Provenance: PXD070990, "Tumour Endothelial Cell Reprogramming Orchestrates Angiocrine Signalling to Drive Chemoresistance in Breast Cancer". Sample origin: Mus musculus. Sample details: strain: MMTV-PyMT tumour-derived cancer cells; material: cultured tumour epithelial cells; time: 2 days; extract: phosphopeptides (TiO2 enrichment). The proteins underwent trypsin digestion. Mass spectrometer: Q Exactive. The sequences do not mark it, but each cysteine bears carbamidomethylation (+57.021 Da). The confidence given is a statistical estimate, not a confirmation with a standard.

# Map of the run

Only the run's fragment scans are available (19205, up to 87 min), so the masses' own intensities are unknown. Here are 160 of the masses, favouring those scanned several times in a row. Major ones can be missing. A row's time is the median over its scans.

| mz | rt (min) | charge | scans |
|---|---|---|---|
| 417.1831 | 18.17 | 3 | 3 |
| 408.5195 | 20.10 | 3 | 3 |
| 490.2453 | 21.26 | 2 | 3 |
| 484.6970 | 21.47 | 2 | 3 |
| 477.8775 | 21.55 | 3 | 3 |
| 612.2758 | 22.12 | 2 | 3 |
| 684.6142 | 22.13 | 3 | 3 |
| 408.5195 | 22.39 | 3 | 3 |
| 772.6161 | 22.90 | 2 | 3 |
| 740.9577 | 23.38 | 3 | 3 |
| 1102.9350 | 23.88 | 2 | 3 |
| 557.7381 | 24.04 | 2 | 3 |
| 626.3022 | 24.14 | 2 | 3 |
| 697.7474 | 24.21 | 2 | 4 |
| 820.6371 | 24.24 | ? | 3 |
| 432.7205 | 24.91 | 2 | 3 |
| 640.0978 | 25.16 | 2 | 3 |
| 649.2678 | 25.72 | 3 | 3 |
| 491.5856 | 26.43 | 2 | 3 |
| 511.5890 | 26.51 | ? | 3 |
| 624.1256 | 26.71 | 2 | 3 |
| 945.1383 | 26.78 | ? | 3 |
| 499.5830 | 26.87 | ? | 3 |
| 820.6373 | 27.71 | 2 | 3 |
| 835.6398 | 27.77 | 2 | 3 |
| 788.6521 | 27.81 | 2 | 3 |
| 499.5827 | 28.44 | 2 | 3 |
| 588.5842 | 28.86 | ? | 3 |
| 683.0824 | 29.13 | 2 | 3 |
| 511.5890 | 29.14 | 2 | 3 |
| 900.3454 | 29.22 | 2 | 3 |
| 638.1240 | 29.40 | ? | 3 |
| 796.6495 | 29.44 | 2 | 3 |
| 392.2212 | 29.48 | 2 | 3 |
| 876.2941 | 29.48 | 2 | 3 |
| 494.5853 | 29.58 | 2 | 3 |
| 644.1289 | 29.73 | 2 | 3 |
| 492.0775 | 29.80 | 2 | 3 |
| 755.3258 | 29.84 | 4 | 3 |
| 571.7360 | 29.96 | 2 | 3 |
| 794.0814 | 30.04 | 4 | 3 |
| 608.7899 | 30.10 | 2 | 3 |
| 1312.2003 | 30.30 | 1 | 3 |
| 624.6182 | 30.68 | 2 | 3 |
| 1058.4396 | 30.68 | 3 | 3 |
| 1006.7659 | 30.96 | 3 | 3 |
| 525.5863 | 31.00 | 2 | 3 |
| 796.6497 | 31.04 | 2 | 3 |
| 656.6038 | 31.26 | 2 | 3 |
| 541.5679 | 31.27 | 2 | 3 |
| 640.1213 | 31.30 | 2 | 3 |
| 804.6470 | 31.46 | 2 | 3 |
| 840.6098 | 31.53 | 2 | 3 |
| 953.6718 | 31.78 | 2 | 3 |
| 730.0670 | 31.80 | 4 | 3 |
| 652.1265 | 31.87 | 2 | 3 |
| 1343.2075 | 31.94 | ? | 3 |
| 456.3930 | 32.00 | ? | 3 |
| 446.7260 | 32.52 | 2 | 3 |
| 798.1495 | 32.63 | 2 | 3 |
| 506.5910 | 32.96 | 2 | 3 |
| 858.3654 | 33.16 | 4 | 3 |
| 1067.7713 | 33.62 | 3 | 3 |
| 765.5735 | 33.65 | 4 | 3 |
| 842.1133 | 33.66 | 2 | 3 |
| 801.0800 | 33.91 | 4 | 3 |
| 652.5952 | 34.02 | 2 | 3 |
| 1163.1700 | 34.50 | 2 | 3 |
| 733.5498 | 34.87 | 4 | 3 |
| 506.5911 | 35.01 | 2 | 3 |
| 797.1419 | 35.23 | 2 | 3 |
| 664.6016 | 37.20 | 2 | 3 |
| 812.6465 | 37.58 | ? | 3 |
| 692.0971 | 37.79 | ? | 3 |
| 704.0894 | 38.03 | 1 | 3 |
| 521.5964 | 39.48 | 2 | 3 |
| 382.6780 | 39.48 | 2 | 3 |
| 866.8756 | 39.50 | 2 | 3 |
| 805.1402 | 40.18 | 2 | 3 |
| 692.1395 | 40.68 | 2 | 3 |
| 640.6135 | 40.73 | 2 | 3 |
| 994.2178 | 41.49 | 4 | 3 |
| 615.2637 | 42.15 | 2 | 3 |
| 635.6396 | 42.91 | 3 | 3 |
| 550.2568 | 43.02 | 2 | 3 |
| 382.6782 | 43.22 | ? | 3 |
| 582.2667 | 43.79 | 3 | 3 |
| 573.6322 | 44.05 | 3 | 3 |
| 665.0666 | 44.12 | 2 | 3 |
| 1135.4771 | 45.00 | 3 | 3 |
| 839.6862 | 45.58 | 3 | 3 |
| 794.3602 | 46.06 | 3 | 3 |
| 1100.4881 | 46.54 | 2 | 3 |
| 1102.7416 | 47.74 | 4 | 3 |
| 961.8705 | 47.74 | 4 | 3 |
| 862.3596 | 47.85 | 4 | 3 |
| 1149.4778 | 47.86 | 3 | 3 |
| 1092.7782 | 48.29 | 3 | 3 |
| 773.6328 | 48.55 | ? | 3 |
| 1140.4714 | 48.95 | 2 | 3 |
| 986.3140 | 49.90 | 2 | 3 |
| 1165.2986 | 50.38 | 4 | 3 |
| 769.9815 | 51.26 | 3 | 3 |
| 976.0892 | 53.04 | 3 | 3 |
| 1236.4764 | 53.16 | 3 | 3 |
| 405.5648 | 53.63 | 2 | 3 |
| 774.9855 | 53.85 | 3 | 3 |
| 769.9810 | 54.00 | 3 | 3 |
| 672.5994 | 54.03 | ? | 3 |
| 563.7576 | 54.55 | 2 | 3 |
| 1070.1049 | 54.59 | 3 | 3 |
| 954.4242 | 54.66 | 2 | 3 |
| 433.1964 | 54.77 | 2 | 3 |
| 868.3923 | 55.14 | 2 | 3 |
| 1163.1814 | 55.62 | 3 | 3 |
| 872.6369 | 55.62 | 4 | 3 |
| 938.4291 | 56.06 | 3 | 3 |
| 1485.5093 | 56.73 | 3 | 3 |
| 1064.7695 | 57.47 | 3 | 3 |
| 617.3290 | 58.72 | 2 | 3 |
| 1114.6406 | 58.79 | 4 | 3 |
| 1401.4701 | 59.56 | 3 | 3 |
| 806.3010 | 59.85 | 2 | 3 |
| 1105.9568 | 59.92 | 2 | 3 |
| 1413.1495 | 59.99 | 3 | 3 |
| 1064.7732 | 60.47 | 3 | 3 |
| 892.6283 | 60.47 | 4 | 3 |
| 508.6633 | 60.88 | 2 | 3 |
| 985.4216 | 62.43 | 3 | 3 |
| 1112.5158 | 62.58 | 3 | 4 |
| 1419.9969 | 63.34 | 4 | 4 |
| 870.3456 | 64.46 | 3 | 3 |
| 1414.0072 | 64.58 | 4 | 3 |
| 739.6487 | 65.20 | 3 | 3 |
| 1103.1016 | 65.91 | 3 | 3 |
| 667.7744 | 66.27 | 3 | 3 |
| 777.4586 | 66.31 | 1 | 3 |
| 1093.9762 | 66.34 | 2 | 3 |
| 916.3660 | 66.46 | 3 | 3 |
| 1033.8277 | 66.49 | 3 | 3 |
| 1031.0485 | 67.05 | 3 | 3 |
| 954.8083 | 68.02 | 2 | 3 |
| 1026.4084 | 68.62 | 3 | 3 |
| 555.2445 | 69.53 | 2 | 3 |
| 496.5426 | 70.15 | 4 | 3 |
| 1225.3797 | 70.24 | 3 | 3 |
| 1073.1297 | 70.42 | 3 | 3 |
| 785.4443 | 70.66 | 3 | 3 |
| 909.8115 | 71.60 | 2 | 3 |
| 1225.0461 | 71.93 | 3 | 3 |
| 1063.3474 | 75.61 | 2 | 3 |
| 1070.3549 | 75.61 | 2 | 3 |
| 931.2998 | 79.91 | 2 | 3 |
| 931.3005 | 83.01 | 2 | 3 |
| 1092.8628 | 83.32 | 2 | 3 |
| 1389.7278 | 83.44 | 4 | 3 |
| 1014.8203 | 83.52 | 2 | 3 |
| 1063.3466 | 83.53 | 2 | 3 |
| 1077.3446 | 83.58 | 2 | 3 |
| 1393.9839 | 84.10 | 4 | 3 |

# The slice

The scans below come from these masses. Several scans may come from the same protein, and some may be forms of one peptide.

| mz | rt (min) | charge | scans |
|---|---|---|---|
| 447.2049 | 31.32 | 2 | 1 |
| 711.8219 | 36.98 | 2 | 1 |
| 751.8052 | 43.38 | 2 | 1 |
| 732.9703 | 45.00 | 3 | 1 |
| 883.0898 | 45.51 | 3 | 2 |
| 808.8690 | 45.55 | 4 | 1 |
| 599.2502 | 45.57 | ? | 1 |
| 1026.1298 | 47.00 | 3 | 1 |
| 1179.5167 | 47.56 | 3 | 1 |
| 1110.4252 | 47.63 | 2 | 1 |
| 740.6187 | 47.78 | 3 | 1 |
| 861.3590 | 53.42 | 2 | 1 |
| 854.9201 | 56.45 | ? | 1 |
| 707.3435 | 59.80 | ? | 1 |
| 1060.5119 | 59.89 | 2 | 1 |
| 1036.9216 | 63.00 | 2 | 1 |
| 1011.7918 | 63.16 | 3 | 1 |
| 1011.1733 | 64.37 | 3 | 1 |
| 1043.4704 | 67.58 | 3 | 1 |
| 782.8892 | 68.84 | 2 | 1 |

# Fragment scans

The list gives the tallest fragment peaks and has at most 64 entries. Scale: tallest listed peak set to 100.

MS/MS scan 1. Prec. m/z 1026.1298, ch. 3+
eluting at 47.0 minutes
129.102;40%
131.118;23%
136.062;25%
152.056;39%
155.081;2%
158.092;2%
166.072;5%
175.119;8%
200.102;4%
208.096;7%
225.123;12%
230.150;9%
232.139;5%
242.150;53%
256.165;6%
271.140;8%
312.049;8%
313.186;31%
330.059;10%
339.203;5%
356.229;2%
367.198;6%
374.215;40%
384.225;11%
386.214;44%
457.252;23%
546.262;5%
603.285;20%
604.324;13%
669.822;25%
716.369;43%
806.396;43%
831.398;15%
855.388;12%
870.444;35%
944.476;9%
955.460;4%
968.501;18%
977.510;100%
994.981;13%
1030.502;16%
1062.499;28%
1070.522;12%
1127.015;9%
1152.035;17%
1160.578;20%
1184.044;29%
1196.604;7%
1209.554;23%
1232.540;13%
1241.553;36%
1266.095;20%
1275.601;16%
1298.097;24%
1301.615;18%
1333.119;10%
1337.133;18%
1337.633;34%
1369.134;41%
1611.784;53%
Possible sequences:
#1 LQAALDNEAGGRPAM[+15.9949]EPGNGS[+79.9663]LDLGGDAAGR (99%)
Protein: Heterogeneous nuclear ribonucleoprotein U (Hnrnpu, Q8VEK3)
Peak identities:
158.092	y(1)-NH3
175.119	y(1)
200.102	internal-AAG
225.123	b(2)-NH3
232.139	y(2)
242.150	b(2)
256.165	internal-AAL
271.140	internal-QAA
313.186	b(3)
356.229	a(4)
367.198	b(4)-NH3
374.215	y(4)
384.225	b(4)
546.262	y(6)
603.285	y(7)
669.822	y(15)-H3PO4++
716.369	y(8)
831.398	y(9)
944.476	y(10)
1062.499	y(23)-H3PO4++
1070.522	y(12)-H3PO4
1127.015	y(24)-H3PO4++
1184.044	y(25)-H3PO4++
1196.604	b(12)
1241.553	y(26)-H3PO4++
1298.097	y(27)-H3PO4++
1369.134	y(29)-H3PO4++

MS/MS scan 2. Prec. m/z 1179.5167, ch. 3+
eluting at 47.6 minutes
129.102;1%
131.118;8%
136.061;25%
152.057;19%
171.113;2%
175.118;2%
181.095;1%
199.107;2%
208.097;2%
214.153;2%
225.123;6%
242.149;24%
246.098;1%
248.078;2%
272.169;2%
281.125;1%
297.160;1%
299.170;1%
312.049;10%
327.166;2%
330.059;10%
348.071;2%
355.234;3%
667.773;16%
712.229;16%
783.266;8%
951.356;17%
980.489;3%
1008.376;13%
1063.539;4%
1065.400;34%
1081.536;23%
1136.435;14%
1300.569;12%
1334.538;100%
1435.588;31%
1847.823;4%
Possible sequences:
#1 LQLGTS[+79.9663]QEGQGQTGSHGELLTPTAGGPAAGCCCR (60%)
#2 LQLGT[+79.9663]SQEGQGQTGSHGELLTPTAGGPAAGCCCR (25%)
Positional isomers that this scan does not fully resolve.
Protein: Calcium/calmodulin-dependent protein kinase type 1 (Camk1, Q91YS8)
Peak identities (first sequence):
171.113	internal-LG
175.118	y(1)
181.095	internal-TP-H2O
199.107	internal-TP
214.153	a(2)
225.123	b(2)-NH3
242.149	b(2)
299.170	internal-QLG
327.166	internal-PTAG
355.234	b(3)
667.773	y(13)++
712.229	y(5)
783.266	y(6)
951.356	y(8)
1008.376	y(9)
1065.400	y(10)
1136.435	y(11)
1300.569	y(26)++
1334.538	y(13)
1435.588	y(14)
1847.823	y(18)

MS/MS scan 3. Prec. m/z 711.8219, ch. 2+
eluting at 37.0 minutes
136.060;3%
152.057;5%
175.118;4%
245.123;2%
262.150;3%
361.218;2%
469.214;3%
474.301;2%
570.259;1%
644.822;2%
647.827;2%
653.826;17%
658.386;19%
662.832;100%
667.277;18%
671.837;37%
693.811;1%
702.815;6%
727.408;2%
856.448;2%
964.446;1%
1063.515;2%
Possible sequences:
#1 [-17.0265]-QGSGRES[+79.9663]PSLVSR (99%)
Protein: Ataxin-2-like protein (Atxn2l, Q7TQH0)
Peak identities:
175.118	y(1)
245.123	y(2)-NH3
262.150	y(2)
361.218	y(3)
469.214	b(5)
474.301	y(4)
658.386	y(6)
662.832	parent-H3PO4++
667.277	b(7)-H3PO4
702.815	parent-H2O++
727.408	y(7)-H3PO4
856.448	y(8)-H3PO4
964.446	b(10)-H3PO4
1063.515	b(11)-H3PO4

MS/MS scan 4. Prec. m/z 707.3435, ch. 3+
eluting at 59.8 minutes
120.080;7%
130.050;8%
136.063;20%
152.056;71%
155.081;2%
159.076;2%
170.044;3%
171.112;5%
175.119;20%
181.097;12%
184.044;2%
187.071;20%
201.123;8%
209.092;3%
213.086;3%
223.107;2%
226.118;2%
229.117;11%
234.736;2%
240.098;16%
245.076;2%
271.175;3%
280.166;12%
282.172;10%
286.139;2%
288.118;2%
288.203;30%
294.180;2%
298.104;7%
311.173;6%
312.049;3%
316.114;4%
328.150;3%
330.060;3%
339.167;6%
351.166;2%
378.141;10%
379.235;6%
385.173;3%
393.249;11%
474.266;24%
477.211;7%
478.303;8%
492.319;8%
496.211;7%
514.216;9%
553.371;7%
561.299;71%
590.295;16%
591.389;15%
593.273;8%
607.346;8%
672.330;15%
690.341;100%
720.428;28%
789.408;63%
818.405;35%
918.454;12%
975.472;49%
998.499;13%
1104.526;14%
Possible sequences:
#1 LPS[+79.9663]IVVEPTEGEVESGELR (99%)
Protein: Protein LBH (Lbh, Q9CX60)
Peak identities:
159.076	internal-EG-CO
175.119	y(1)
187.071	internal-EG
201.123	internal-VE-CO
229.117	internal-VE
271.175	y(2)-NH3
280.166	b(3)-H3PO4
286.139	internal-GEV
288.118	internal-TEG
288.203	y(2)
298.104	internal-EGE-H2O
316.114	internal-EGE
328.150	internal-EPT
378.141	b(3)
385.173	internal-PTEG
393.249	b(4)-H3PO4
474.266	y(4)
477.211	internal-PS[+79.9663]IV
492.319	b(5)-H3PO4
514.216	internal-PTEGE
561.299	y(5)
590.295	b(5)
591.389	b(6)-H3PO4
672.330	y(6)-H2O
690.341	y(6)
720.428	b(7)-H3PO4
789.408	y(7)
818.405	b(7)
918.454	y(8)
975.472	y(9)
998.499	b(9)-H2O

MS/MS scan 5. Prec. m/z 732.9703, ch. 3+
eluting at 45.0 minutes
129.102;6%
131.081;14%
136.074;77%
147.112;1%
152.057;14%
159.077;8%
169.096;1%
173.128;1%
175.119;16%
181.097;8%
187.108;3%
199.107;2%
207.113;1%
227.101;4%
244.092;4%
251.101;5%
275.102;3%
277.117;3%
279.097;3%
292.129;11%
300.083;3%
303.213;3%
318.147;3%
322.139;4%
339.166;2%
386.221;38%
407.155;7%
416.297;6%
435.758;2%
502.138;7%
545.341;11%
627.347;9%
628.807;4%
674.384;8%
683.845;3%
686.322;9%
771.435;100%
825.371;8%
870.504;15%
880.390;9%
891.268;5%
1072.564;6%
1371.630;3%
Possible sequences:
#1 SAYQDYDS[+79.9663]DSDVPEELKR (95%)
Protein: Syndetin (Vps50, Q8CI71)
Peak identities:
131.081	a(2)
136.074	immonium Y
159.077	b(2)
175.119	y(1)
199.107	internal-PE-CO
227.101	internal-PE
244.092	internal-QD
251.101	internal-DY-CO
279.097	internal-DY
292.129	internal-YQ
303.213	y(2)
322.139	b(3)
386.221	y(6)++
407.155	internal-YQD
416.297	y(3)
435.758	y(7)++
545.341	y(4)
628.807	y(11)-H3PO4++
674.384	y(5)
686.322	y(12)-H3PO4++
771.435	y(6)
825.371	y(14)-H3PO4++
870.504	y(7)
1072.564	y(9)
1371.630	y(12)-H3PO4

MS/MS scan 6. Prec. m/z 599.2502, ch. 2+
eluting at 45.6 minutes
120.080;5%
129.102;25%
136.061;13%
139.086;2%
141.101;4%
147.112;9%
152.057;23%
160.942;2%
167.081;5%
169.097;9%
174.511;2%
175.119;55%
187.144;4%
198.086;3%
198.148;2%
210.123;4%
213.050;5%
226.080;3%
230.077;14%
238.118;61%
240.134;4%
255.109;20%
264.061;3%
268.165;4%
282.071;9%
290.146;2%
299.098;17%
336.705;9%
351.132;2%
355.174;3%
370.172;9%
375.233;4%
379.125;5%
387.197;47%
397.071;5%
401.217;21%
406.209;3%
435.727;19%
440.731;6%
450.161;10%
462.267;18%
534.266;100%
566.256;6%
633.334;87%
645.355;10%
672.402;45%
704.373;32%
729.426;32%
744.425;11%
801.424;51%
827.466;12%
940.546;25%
Possible sequences:
#1 DNS[+79.9663]PAVFPDR (99%)
Protein: RNA polymerase II subunit A C-terminal domain phosphatase (Ctdp1, Q7TSG2)
Peak identities:
120.080	immonium F
141.101	internal-PA-CO
169.097	internal-PA
175.119	y(1)
213.050	b(2)-NH3
230.077	b(2)
268.165	internal-PAV
290.146	y(2)
299.098	b(3)-H3PO4
370.172	y(3)-NH3
387.197	y(3)
397.071	b(3)
401.217	y(7)++
435.727	y(8)-H3PO4++
534.266	y(4)
566.256	b(6)-H3PO4
633.334	y(5)
704.373	y(6)
801.424	y(7)

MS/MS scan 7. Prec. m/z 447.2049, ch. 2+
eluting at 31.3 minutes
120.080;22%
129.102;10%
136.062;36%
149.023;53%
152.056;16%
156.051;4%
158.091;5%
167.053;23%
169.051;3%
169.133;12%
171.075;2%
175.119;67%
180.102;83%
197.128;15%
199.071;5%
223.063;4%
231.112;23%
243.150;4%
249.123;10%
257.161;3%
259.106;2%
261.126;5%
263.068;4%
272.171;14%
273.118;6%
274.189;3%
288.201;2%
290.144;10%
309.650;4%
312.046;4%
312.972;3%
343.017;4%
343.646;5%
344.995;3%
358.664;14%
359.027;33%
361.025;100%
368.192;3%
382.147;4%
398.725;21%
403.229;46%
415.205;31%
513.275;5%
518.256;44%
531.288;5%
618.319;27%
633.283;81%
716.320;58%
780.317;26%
Possible sequences:
#1 LM[+15.9949]DDLDR (95%)
Protein: Protein S100-A6 (S100a6, P14069)
Peak identities:
158.091	y(1)-NH3
175.119	y(1)
197.128	b(2)-CH4SO
261.126	b(2)
273.118	y(2)-NH3
290.144	y(2)
382.147	y(6)-NH3++
403.229	y(3)
415.205	parent-CH4SO++
518.256	y(4)
633.283	y(5)
716.320	y(6)-CH4SO
780.317	y(6)

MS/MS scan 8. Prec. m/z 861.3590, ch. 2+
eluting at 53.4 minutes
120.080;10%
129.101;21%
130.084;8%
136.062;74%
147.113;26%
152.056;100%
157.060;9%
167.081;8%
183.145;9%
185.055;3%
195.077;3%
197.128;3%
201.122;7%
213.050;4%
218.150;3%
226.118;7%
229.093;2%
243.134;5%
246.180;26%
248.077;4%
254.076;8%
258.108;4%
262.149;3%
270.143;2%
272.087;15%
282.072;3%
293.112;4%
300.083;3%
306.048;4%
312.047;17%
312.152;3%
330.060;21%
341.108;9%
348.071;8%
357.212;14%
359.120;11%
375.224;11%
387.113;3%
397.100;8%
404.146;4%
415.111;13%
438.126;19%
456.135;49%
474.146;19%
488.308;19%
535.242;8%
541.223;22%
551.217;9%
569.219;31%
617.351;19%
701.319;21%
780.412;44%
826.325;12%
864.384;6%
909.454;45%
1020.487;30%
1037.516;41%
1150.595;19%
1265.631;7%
Possible sequences:
#1 SS[+79.9663]DSDLQEYELEVK (60%)
#2 S[+79.9663]SDSDLQEYELEVK (30%)
#3 SSDS[+79.9663]DLQEYELEVK (10%)
Positional isomers that this scan does not fully resolve.
Protein: Fibronectin type III domain-containing protein 3B (Fndc3b, Q6NWW9)
Peak identities (first sequence):
129.101	y(1)-H2O
130.084	y(1)-NH3
147.113	y(1)
157.060	b(2)-H3PO4
246.180	y(2)
272.087	b(3)-H3PO4
357.212	y(3)-H2O
359.120	b(4)-H3PO4
375.224	y(3)
474.146	b(5)-H3PO4
488.308	y(4)
535.242	internal-EYEL
617.351	y(5)
780.412	y(6)
909.454	y(7)
1020.487	y(8)-NH3
1037.516	y(8)
1150.595	y(9)
1265.631	y(10)

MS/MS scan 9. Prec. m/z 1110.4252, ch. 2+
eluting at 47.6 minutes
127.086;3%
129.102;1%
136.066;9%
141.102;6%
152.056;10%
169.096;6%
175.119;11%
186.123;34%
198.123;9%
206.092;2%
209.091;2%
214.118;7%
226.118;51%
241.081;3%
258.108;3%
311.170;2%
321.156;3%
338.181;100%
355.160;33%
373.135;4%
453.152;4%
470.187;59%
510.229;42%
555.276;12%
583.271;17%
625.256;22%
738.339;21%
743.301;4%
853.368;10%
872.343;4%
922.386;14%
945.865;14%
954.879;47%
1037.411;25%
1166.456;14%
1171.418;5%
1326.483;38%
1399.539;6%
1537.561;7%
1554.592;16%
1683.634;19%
Possible sequences:
#1 NVPQEDICEDS[+79.9663]DIDGDYR (99%)
Protein: Importin subunit alpha-3 (Kpna4, O35343)
Peak identities:
175.119	y(1)
186.123	a(2)
198.123	internal-PQ-CO
214.118	b(2)
226.118	internal-PQ
258.108	internal-QE
311.170	b(3)
321.156	y(2)-NH3
338.181	y(2)
355.160	internal-PQE
373.135	internal-QED
470.187	internal-PQED
510.229	y(4)
583.271	internal-PQEDI
625.256	y(5)
738.339	y(6)
743.301	internal-PQEDIC
853.368	y(7)
922.386	y(8)-H3PO4
954.879	y(16)-H3PO4++
1037.411	y(9)-H3PO4
1166.456	y(10)-H3PO4
1326.483	y(11)-H3PO4
1554.592	y(13)-H3PO4
1683.634	y(14)-H3PO4

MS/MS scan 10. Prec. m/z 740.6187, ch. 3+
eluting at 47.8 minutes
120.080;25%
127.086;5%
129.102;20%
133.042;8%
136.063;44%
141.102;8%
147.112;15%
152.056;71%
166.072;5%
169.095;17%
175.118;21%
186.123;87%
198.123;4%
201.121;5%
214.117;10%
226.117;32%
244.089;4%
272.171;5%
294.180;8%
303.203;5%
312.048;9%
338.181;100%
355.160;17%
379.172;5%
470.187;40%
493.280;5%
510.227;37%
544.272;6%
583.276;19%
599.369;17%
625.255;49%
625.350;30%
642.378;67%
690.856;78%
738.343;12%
The same neutral mass as scan 9, in a different charge state and at about the same time. The peaks in common include that scan's b(2), y(1), y(2), y(4), y(5) and y(6).
Possible sequences:
#1 NVPQEDICEDS[+79.9663]DIDGDYR (90%)
Protein: Importin subunit alpha-3 (Kpna4, O35343)
Peak identities:
133.042	immonium C(cam)
175.118	y(1)
186.123	a(2)
214.117	b(2)
338.181	y(2)
355.160	internal-PQE
470.187	internal-PQED
510.227	y(4)
625.255	y(5)
738.343	y(6)

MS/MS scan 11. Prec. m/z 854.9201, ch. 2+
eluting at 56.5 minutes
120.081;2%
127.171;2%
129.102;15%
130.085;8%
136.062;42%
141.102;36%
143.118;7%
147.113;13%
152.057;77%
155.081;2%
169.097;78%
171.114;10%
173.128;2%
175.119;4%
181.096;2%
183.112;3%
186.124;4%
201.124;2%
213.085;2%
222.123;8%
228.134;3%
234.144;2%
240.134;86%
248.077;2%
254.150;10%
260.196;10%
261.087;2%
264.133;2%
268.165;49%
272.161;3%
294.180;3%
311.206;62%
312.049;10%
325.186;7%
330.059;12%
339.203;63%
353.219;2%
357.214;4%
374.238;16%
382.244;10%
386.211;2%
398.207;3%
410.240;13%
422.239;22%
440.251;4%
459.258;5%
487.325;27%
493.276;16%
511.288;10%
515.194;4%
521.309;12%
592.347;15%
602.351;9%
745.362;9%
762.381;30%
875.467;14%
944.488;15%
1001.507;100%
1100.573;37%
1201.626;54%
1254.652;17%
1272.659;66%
Possible sequences:
#1 APAVATVGS[+79.9663]ICDLNLK (99%)
Protein: Filamin-B (Flnb, Q80X90)
Peak identities:
129.102	y(1)-H2O
130.085	y(1)-NH3
141.102	a(2)
143.118	internal-AV-CO
147.113	y(1)
169.097	b(2)
171.114	internal-AV
173.128	internal-TV-CO
183.112	internal-TV-H2O
201.124	internal-TV
222.123	b(3)-H2O
228.134	internal-LN
240.134	b(3)
254.150	internal-VAT-H2O
260.196	y(2)
268.165	internal-PAV
272.161	internal-VAT
311.206	a(4)
339.203	b(4)
357.214	y(3)-NH3
374.238	y(3)
382.244	a(5)
410.240	b(5)
440.251	internal-PAVAT
487.325	y(4)
493.276	b(6)-H2O
511.288	b(6)
592.347	b(7)-H2O
602.351	y(5)
745.362	y(6)-NH3
762.381	y(6)
875.467	y(7)
944.488	y(8)-H3PO4
1001.507	y(9)-H3PO4
1100.573	y(10)-H3PO4
1201.626	y(11)-H3PO4
1272.659	y(12)-H3PO4

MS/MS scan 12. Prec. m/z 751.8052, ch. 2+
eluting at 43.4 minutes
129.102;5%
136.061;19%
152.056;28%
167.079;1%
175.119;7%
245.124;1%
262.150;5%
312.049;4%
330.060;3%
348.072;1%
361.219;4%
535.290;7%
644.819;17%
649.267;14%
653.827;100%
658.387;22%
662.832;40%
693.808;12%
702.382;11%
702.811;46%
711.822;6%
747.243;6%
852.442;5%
Compared with scan 3, this peptide measures about 79.97 Da heavier. Shared peaks include that scan's y(1), y(2), y(3) and y(6).
Possible sequences:
#1 [-17.0265]-QGS[+79.9663]GRES[+79.9663]PSLVSR (90%)
Protein: Ataxin-2-like protein (Atxn2l, Q7TQH0)
Peak identities:
175.119	y(1)
245.124	y(2)-NH3
262.150	y(2)
361.219	y(3)
535.290	y(10)-H3PO4++
658.387	y(6)
702.811	parent-H3PO4++
747.243	b(7)-H3PO4

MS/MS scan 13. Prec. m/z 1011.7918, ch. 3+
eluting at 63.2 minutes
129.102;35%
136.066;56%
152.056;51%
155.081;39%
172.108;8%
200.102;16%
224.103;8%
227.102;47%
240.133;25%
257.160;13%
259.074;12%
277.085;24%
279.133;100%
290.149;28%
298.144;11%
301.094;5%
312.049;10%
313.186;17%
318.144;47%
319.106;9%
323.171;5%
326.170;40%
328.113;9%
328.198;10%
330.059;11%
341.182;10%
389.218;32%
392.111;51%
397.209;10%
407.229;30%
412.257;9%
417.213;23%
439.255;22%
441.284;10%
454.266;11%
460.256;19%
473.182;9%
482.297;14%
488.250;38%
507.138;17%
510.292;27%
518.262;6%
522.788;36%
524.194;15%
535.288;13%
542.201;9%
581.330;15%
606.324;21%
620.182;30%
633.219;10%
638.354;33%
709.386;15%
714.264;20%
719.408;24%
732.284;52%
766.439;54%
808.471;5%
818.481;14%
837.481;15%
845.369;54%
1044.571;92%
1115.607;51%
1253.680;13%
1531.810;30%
Possible sequences:
#1 M[+15.9949]EDPGSVLSTACGT[+79.9663]PGYVAPEVLAQKPY (65%)
#2 M[+15.9949]EDPGSVLS[+79.9663]TACGTPGYVAPEVLAQKPY (20%)
#3 M[+15.9949]EDPGSVLST[+79.9663]ACGTPGYVAPEVLAQKPY (15%)
Positional isomers that this scan does not fully resolve.
Protein: Calcium/calmodulin-dependent protein kinase type 1 (Camk1, Q91YS8)
Peak identities (first sequence):
155.081	internal-PG
172.108	internal-AQ-CO
200.102	internal-AQ
227.102	internal-PE
257.160	internal-QK
259.074	b(2)-H2O
277.085	b(2)
279.133	y(2)
313.186	internal-LAQ
318.144	internal-PGY
326.170	internal-PEV
328.113	b(3)-CH4SO
328.198	internal-AQK
341.182	internal-PGSV
389.218	y(3)-H2O
392.111	b(3)
397.209	internal-VAPE
407.229	y(3)
412.257	internal-VLAQ
417.213	internal-PGYV
439.255	internal-PEVL
441.284	internal-LAQK
454.266	internal-PGSVL
488.250	internal-PGYVA
510.292	internal-PEVLA
518.262	y(4)-NH3
522.788	y(9)++
535.288	y(4)
606.324	y(5)
633.219	b(6)
638.354	internal-PEVLAQ
719.408	y(6)
732.284	b(7)
818.481	y(7)
845.369	b(8)
1044.571	y(9)
1115.607	y(10)
1531.810	y(14)

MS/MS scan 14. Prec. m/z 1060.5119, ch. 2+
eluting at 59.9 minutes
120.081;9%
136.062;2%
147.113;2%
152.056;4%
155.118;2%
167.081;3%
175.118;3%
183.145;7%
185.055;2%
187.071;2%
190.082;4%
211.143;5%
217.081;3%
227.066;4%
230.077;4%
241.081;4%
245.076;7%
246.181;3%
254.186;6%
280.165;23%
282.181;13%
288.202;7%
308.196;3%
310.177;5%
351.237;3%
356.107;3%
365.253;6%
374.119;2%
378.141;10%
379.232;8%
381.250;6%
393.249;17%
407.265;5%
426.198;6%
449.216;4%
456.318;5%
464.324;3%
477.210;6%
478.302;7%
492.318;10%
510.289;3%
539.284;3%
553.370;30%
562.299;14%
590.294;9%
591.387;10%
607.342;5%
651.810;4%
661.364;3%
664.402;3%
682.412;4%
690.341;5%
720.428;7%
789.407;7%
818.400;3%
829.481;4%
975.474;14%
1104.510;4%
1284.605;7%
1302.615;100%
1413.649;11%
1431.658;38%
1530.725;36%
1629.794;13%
The same neutral mass as scan 4, at another charge and at about the same time. Recurring here: scan 4's b(3), b(5), b(7), y(1), y(2), y(6), y(7) and y(9).
Possible sequences:
#1 LPS[+79.9663]IVVEPTEGEVESGELR (99%)
Protein: Protein LBH (Lbh, Q9CX60)
Peak identities:
175.118	y(1)
187.071	internal-EG
211.143	b(2)
217.081	internal-ES
280.165	b(3)-H3PO4
288.202	y(2)
378.141	b(3)
393.249	b(4)-H3PO4
477.210	internal-PS[+79.9663]IV
492.318	b(5)-H3PO4
562.299	a(5)
590.294	b(5)
591.387	b(6)-H3PO4
651.810	y(12)++
690.341	y(6)
720.428	b(7)-H3PO4
789.407	y(7)
818.400	b(7)
975.474	y(9)
1104.510	y(10)
1284.605	y(12)-H2O
1302.615	y(12)
1413.649	y(13)-H2O
1431.658	y(13)
1530.725	y(14)
1629.794	y(15)

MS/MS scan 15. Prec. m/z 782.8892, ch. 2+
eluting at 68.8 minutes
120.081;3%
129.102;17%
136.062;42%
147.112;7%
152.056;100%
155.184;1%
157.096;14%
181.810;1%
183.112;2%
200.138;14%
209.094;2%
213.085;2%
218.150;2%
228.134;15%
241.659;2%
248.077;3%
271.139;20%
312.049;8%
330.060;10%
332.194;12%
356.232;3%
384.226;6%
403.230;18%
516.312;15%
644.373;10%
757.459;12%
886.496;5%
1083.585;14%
Possible sequences: none found

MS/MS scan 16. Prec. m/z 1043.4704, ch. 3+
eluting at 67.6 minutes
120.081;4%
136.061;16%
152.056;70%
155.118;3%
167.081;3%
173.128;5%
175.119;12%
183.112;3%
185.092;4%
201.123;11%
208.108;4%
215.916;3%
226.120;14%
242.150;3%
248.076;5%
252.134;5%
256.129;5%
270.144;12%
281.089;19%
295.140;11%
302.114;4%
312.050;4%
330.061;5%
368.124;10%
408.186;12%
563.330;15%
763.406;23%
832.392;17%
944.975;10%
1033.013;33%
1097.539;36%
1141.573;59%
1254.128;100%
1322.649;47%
Possible sequences:
#1 SLS[+79.9663]SS[+79.9663]PQAQPPRPAELSDEEVAELFQR (55%)
#2 S[+79.9663]LSSS[+79.9663]PQAQPPRPAELSDEEVAELFQR (20%)
#3 SLS[+79.9663]S[+79.9663]SPQAQPPRPAELSDEEVAELFQR (5%)
Positional isomers that this scan does not fully resolve.
Protein: GRIP1-associated protein 1 (Gripap1, Q8VD04)
Peak identities (first sequence):
120.081	immonium F
173.128	a(2)
175.119	y(1)
183.112	b(2)-H2O
201.123	b(2)
226.120	internal-PQ
270.144	b(3)-H3PO4
281.089	internal-LS[+79.9663]
368.124	b(3)
563.330	y(4)
763.406	y(6)
944.975	y(16)++
1033.013	y(18)-H2O++
1097.539	y(19)-NH3++
1141.573	y(20)++
1254.128	y(22)++

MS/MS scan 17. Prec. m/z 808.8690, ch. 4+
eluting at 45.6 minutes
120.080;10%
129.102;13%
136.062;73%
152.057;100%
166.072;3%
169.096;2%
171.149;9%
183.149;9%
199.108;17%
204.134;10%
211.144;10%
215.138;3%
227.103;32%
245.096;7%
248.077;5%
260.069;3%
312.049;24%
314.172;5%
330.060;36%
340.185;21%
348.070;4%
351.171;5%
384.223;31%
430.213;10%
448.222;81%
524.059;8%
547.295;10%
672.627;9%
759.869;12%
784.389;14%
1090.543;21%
Possible sequences:
#1 IPEINSSDM[+15.9949]SAHVTS[+79.9663]PSGHVTEAEIVPM[+15.9949]GK (50%)
#2 IPEINS[+79.9663]SDM[+15.9949]SAHVTSPSGHVTEAEIVPM[+15.9949]GK (10%)
#3 IPEINSSDM[+15.9949]S[+79.9663]AHVTSPSGHVTEAEIVPM[+15.9949]GK (10%)
#4 IPEINSS[+79.9663]DM[+15.9949]SAHVTSPSGHVTEAEIVPM[+15.9949]GK (10%)
Positional isomers that this scan does not fully resolve.
Protein: Filamin-B (Flnb, Q80X90)
Peak identities (first sequence):
129.102	y(1)-H2O
183.149	a(2)
204.134	y(2)
211.144	b(2)
314.172	internal-AEI
340.185	b(3)
351.171	y(3)
384.223	y(4)-CH4SO
430.213	y(4)-H2O
448.222	y(4)
547.295	y(5)
784.389	y(15)++
1090.543	y(10)

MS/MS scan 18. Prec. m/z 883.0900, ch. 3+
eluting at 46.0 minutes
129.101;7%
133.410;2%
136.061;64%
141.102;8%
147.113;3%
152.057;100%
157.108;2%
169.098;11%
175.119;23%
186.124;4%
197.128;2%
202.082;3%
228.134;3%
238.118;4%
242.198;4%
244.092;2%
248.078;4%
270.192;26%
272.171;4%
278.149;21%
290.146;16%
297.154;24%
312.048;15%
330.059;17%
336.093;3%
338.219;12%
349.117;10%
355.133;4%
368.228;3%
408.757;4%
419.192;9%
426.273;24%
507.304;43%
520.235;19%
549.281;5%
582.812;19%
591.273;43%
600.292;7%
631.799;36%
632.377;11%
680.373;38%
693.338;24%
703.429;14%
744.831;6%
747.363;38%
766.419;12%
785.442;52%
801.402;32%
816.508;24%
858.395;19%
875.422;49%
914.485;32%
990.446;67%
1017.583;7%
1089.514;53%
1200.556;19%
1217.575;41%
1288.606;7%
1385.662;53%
Possible sequences:
#1 RLPAS[+79.9663]PVISNM[+15.9949]PAQVDQGVATEDR (99%)
Protein: SH3 domain-binding protein 1 (Sh3bp1, P55194)
Peak identities:
141.102	internal-PA-CO
157.108	y(1)-H2O
169.098	internal-PA
175.119	y(1)
197.128	internal-PV
202.082	internal-SN
228.134	internal-QV
242.198	a(2)
244.092	internal-DQ
270.192	b(2)
290.146	y(2)
297.154	internal-PAQ
336.093	internal-PAS[+79.9663]
349.117	internal-SNM[+15.9949]
408.757	b(8)-H3PO4++
419.192	y(3)
507.304	b(5)-H3PO4
520.235	y(4)
549.281	b(10)-H2O++
582.812	b(11)-H3PO4++
591.273	y(5)
600.292	y(11)-H2O++
631.799	b(11)++
693.338	y(13)++
703.429	b(7)-H3PO4
747.363	y(7)
801.402	b(7)
816.508	b(8)-H3PO4
858.395	y(8)-NH3
875.422	y(8)
914.485	b(8)
990.446	y(9)
1017.583	b(10)-H3PO4
1089.514	y(10)
1200.556	y(11)-NH3
1217.575	y(11)
1288.606	y(12)
1385.662	y(13)

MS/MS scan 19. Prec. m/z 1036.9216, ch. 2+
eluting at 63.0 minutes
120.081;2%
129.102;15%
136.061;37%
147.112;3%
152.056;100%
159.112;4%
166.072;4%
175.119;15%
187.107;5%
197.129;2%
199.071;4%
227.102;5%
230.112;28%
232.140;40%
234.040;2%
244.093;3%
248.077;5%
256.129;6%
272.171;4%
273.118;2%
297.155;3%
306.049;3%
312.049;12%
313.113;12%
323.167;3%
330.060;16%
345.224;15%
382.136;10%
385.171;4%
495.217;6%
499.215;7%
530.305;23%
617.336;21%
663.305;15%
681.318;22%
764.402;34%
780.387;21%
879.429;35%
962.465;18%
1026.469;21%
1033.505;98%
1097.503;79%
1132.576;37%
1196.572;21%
Possible sequences:
#1 SVS[+79.9663]ENS[+79.9663]LVAM[+15.9949]DFSGQIGR (95%)
Protein: Growth factor receptor-bound protein 10 (Grb10, Q60760)
Peak identities:
120.081	immonium F
159.112	a(2)
175.119	y(1)
187.107	b(2)
232.140	y(2)
244.093	internal-EN
256.129	b(3)-H3PO4
273.118	internal-SGQ
345.224	y(3)
385.171	b(4)-H3PO4
499.215	b(5)-H3PO4
530.305	y(5)
617.336	y(6)
764.402	y(7)
879.429	y(8)
962.465	y(9)-CH4SO
1026.469	y(9)
1033.505	y(10)-CH4SO
1097.503	y(10)
1132.576	y(11)-CH4SO
1196.572	y(11)

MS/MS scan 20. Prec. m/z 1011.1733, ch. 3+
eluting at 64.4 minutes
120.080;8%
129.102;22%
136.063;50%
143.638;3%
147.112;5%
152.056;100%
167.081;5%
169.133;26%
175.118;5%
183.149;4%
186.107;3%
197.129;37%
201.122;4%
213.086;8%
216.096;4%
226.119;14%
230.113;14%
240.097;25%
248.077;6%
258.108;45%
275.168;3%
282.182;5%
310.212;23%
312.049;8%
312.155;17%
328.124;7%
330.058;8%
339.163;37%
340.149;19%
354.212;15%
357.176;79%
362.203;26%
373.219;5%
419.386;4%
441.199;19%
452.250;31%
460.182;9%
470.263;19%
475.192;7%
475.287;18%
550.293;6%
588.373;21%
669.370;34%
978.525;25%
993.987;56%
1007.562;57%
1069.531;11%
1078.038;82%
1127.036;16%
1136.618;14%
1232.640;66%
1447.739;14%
Possible sequences:
#1 QEVLPVLPAPQKES[+79.9663]AEQEGFADILSQK (90%)
Protein: Endoplasmic reticulum mannosyl-oligosaccharide 1,2-alpha-mannosidase (Man1b1, A2AJ15)
Peak identities:
120.080	immonium F
129.102	y(1)-H2O
147.112	y(1)
169.133	internal-PV-CO
197.129	internal-PV
201.122	internal-LS
216.096	internal-SQ
226.119	internal-PQ
230.113	a(2)
240.097	b(2)-H2O
258.108	b(2)
275.168	y(2)
282.182	internal-LPA
310.212	internal-VLP
339.163	b(3)-H2O
340.149	b(3)-NH3
354.212	internal-PQK
357.176	b(3)
362.203	y(3)
452.250	b(4)-H2O
470.263	b(4)
475.287	y(4)
550.293	b(5)-NH3
588.373	y(5)
978.525	y(9)
993.987	y(18)-H3PO4++
1078.038	y(20)-H3PO4++
1127.036	y(20)++
1232.640	y(23)-H3PO4++

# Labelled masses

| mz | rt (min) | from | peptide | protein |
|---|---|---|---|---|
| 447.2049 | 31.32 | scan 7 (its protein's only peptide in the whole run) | LM[+15.9949]DDLDR | S100a6 (rests on one peptide) |
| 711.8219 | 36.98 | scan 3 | [-17.0265]-QGSGRES[+79.9663]PSLVSR | Atxn2l |
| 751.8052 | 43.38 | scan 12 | [-17.0265]-QGS[+79.9663]GRES[+79.9663]PSLVSR | Atxn2l |
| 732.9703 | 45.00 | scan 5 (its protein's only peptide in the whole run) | SAYQDYDS[+79.9663]DSDVPEELKR | Vps50 (rests on one peptide) |
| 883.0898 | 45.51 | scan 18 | RLPAS[+79.9663]PVISNM[+15.9949]PAQVDQGVATEDR | Sh3bp1 |
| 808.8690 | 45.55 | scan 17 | IPEINSSDM[+15.9949]SAHVTS[+79.9663]PSGHVTEAEIVPM[+15.9949]GK (site uncertain) | Flnb |
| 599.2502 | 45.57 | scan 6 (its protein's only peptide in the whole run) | DNS[+79.9663]PAVFPDR | Ctdp1 (rests on one peptide) |
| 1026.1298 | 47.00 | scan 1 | LQAALDNEAGGRPAM[+15.9949]EPGNGS[+79.9663]LDLGGDAAGR | Hnrnpu |
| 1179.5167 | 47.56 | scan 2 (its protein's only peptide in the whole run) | LQLGTS[+79.9663]QEGQGQTGSHGELLTPTAGGPAAGCCCR (site uncertain) | Camk1 (rests on one peptide) |
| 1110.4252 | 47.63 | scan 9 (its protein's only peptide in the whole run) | NVPQEDICEDS[+79.9663]DIDGDYR | Kpna4 (rests on one peptide) |
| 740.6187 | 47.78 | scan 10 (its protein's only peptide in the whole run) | NVPQEDICEDS[+79.9663]DIDGDYR | Kpna4 (rests on one peptide) |
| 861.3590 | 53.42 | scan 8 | SS[+79.9663]DSDLQEYELEVK (site uncertain) | Fndc3b |
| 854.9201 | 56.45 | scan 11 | APAVATVGS[+79.9663]ICDLNLK | Flnb |
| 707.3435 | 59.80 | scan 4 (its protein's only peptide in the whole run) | LPS[+79.9663]IVVEPTEGEVESGELR | Lbh (rests on one peptide) |
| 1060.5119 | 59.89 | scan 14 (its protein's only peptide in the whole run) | LPS[+79.9663]IVVEPTEGEVESGELR | Lbh (rests on one peptide) |
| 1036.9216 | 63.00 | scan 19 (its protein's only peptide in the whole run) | SVS[+79.9663]ENS[+79.9663]LVAM[+15.9949]DFSGQIGR | Grb10 (rests on one peptide) |
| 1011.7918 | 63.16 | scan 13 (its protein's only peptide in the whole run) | M[+15.9949]EDPGSVLSTACGT[+79.9663]PGYVAPEVLAQKPY (site uncertain) | Camk1 (rests on one peptide) |
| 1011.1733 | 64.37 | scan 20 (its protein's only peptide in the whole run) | QEVLPVLPAPQKES[+79.9663]AEQEGFADILSQK | Man1b1 (rests on one peptide) |
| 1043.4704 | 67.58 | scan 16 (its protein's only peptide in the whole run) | SLS[+79.9663]SS[+79.9663]PQAQPPRPAELSDEEVAELFQR (site uncertain) | Gripap1 (rests on one peptide) |
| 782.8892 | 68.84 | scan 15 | no label | - |

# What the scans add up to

- Scans 2 and 13: 2 peptides of Calcium/calmodulin-dependent protein kinase type 1 (Camk1, Q91YS8). These scans cover residues 168-195 and 319-352 of its 374 residues.
- Scans 11 and 17: 2 peptides of Filamin-B (Flnb, Q80X90). These scans cover residues 2105-2150 of its 2602 residues.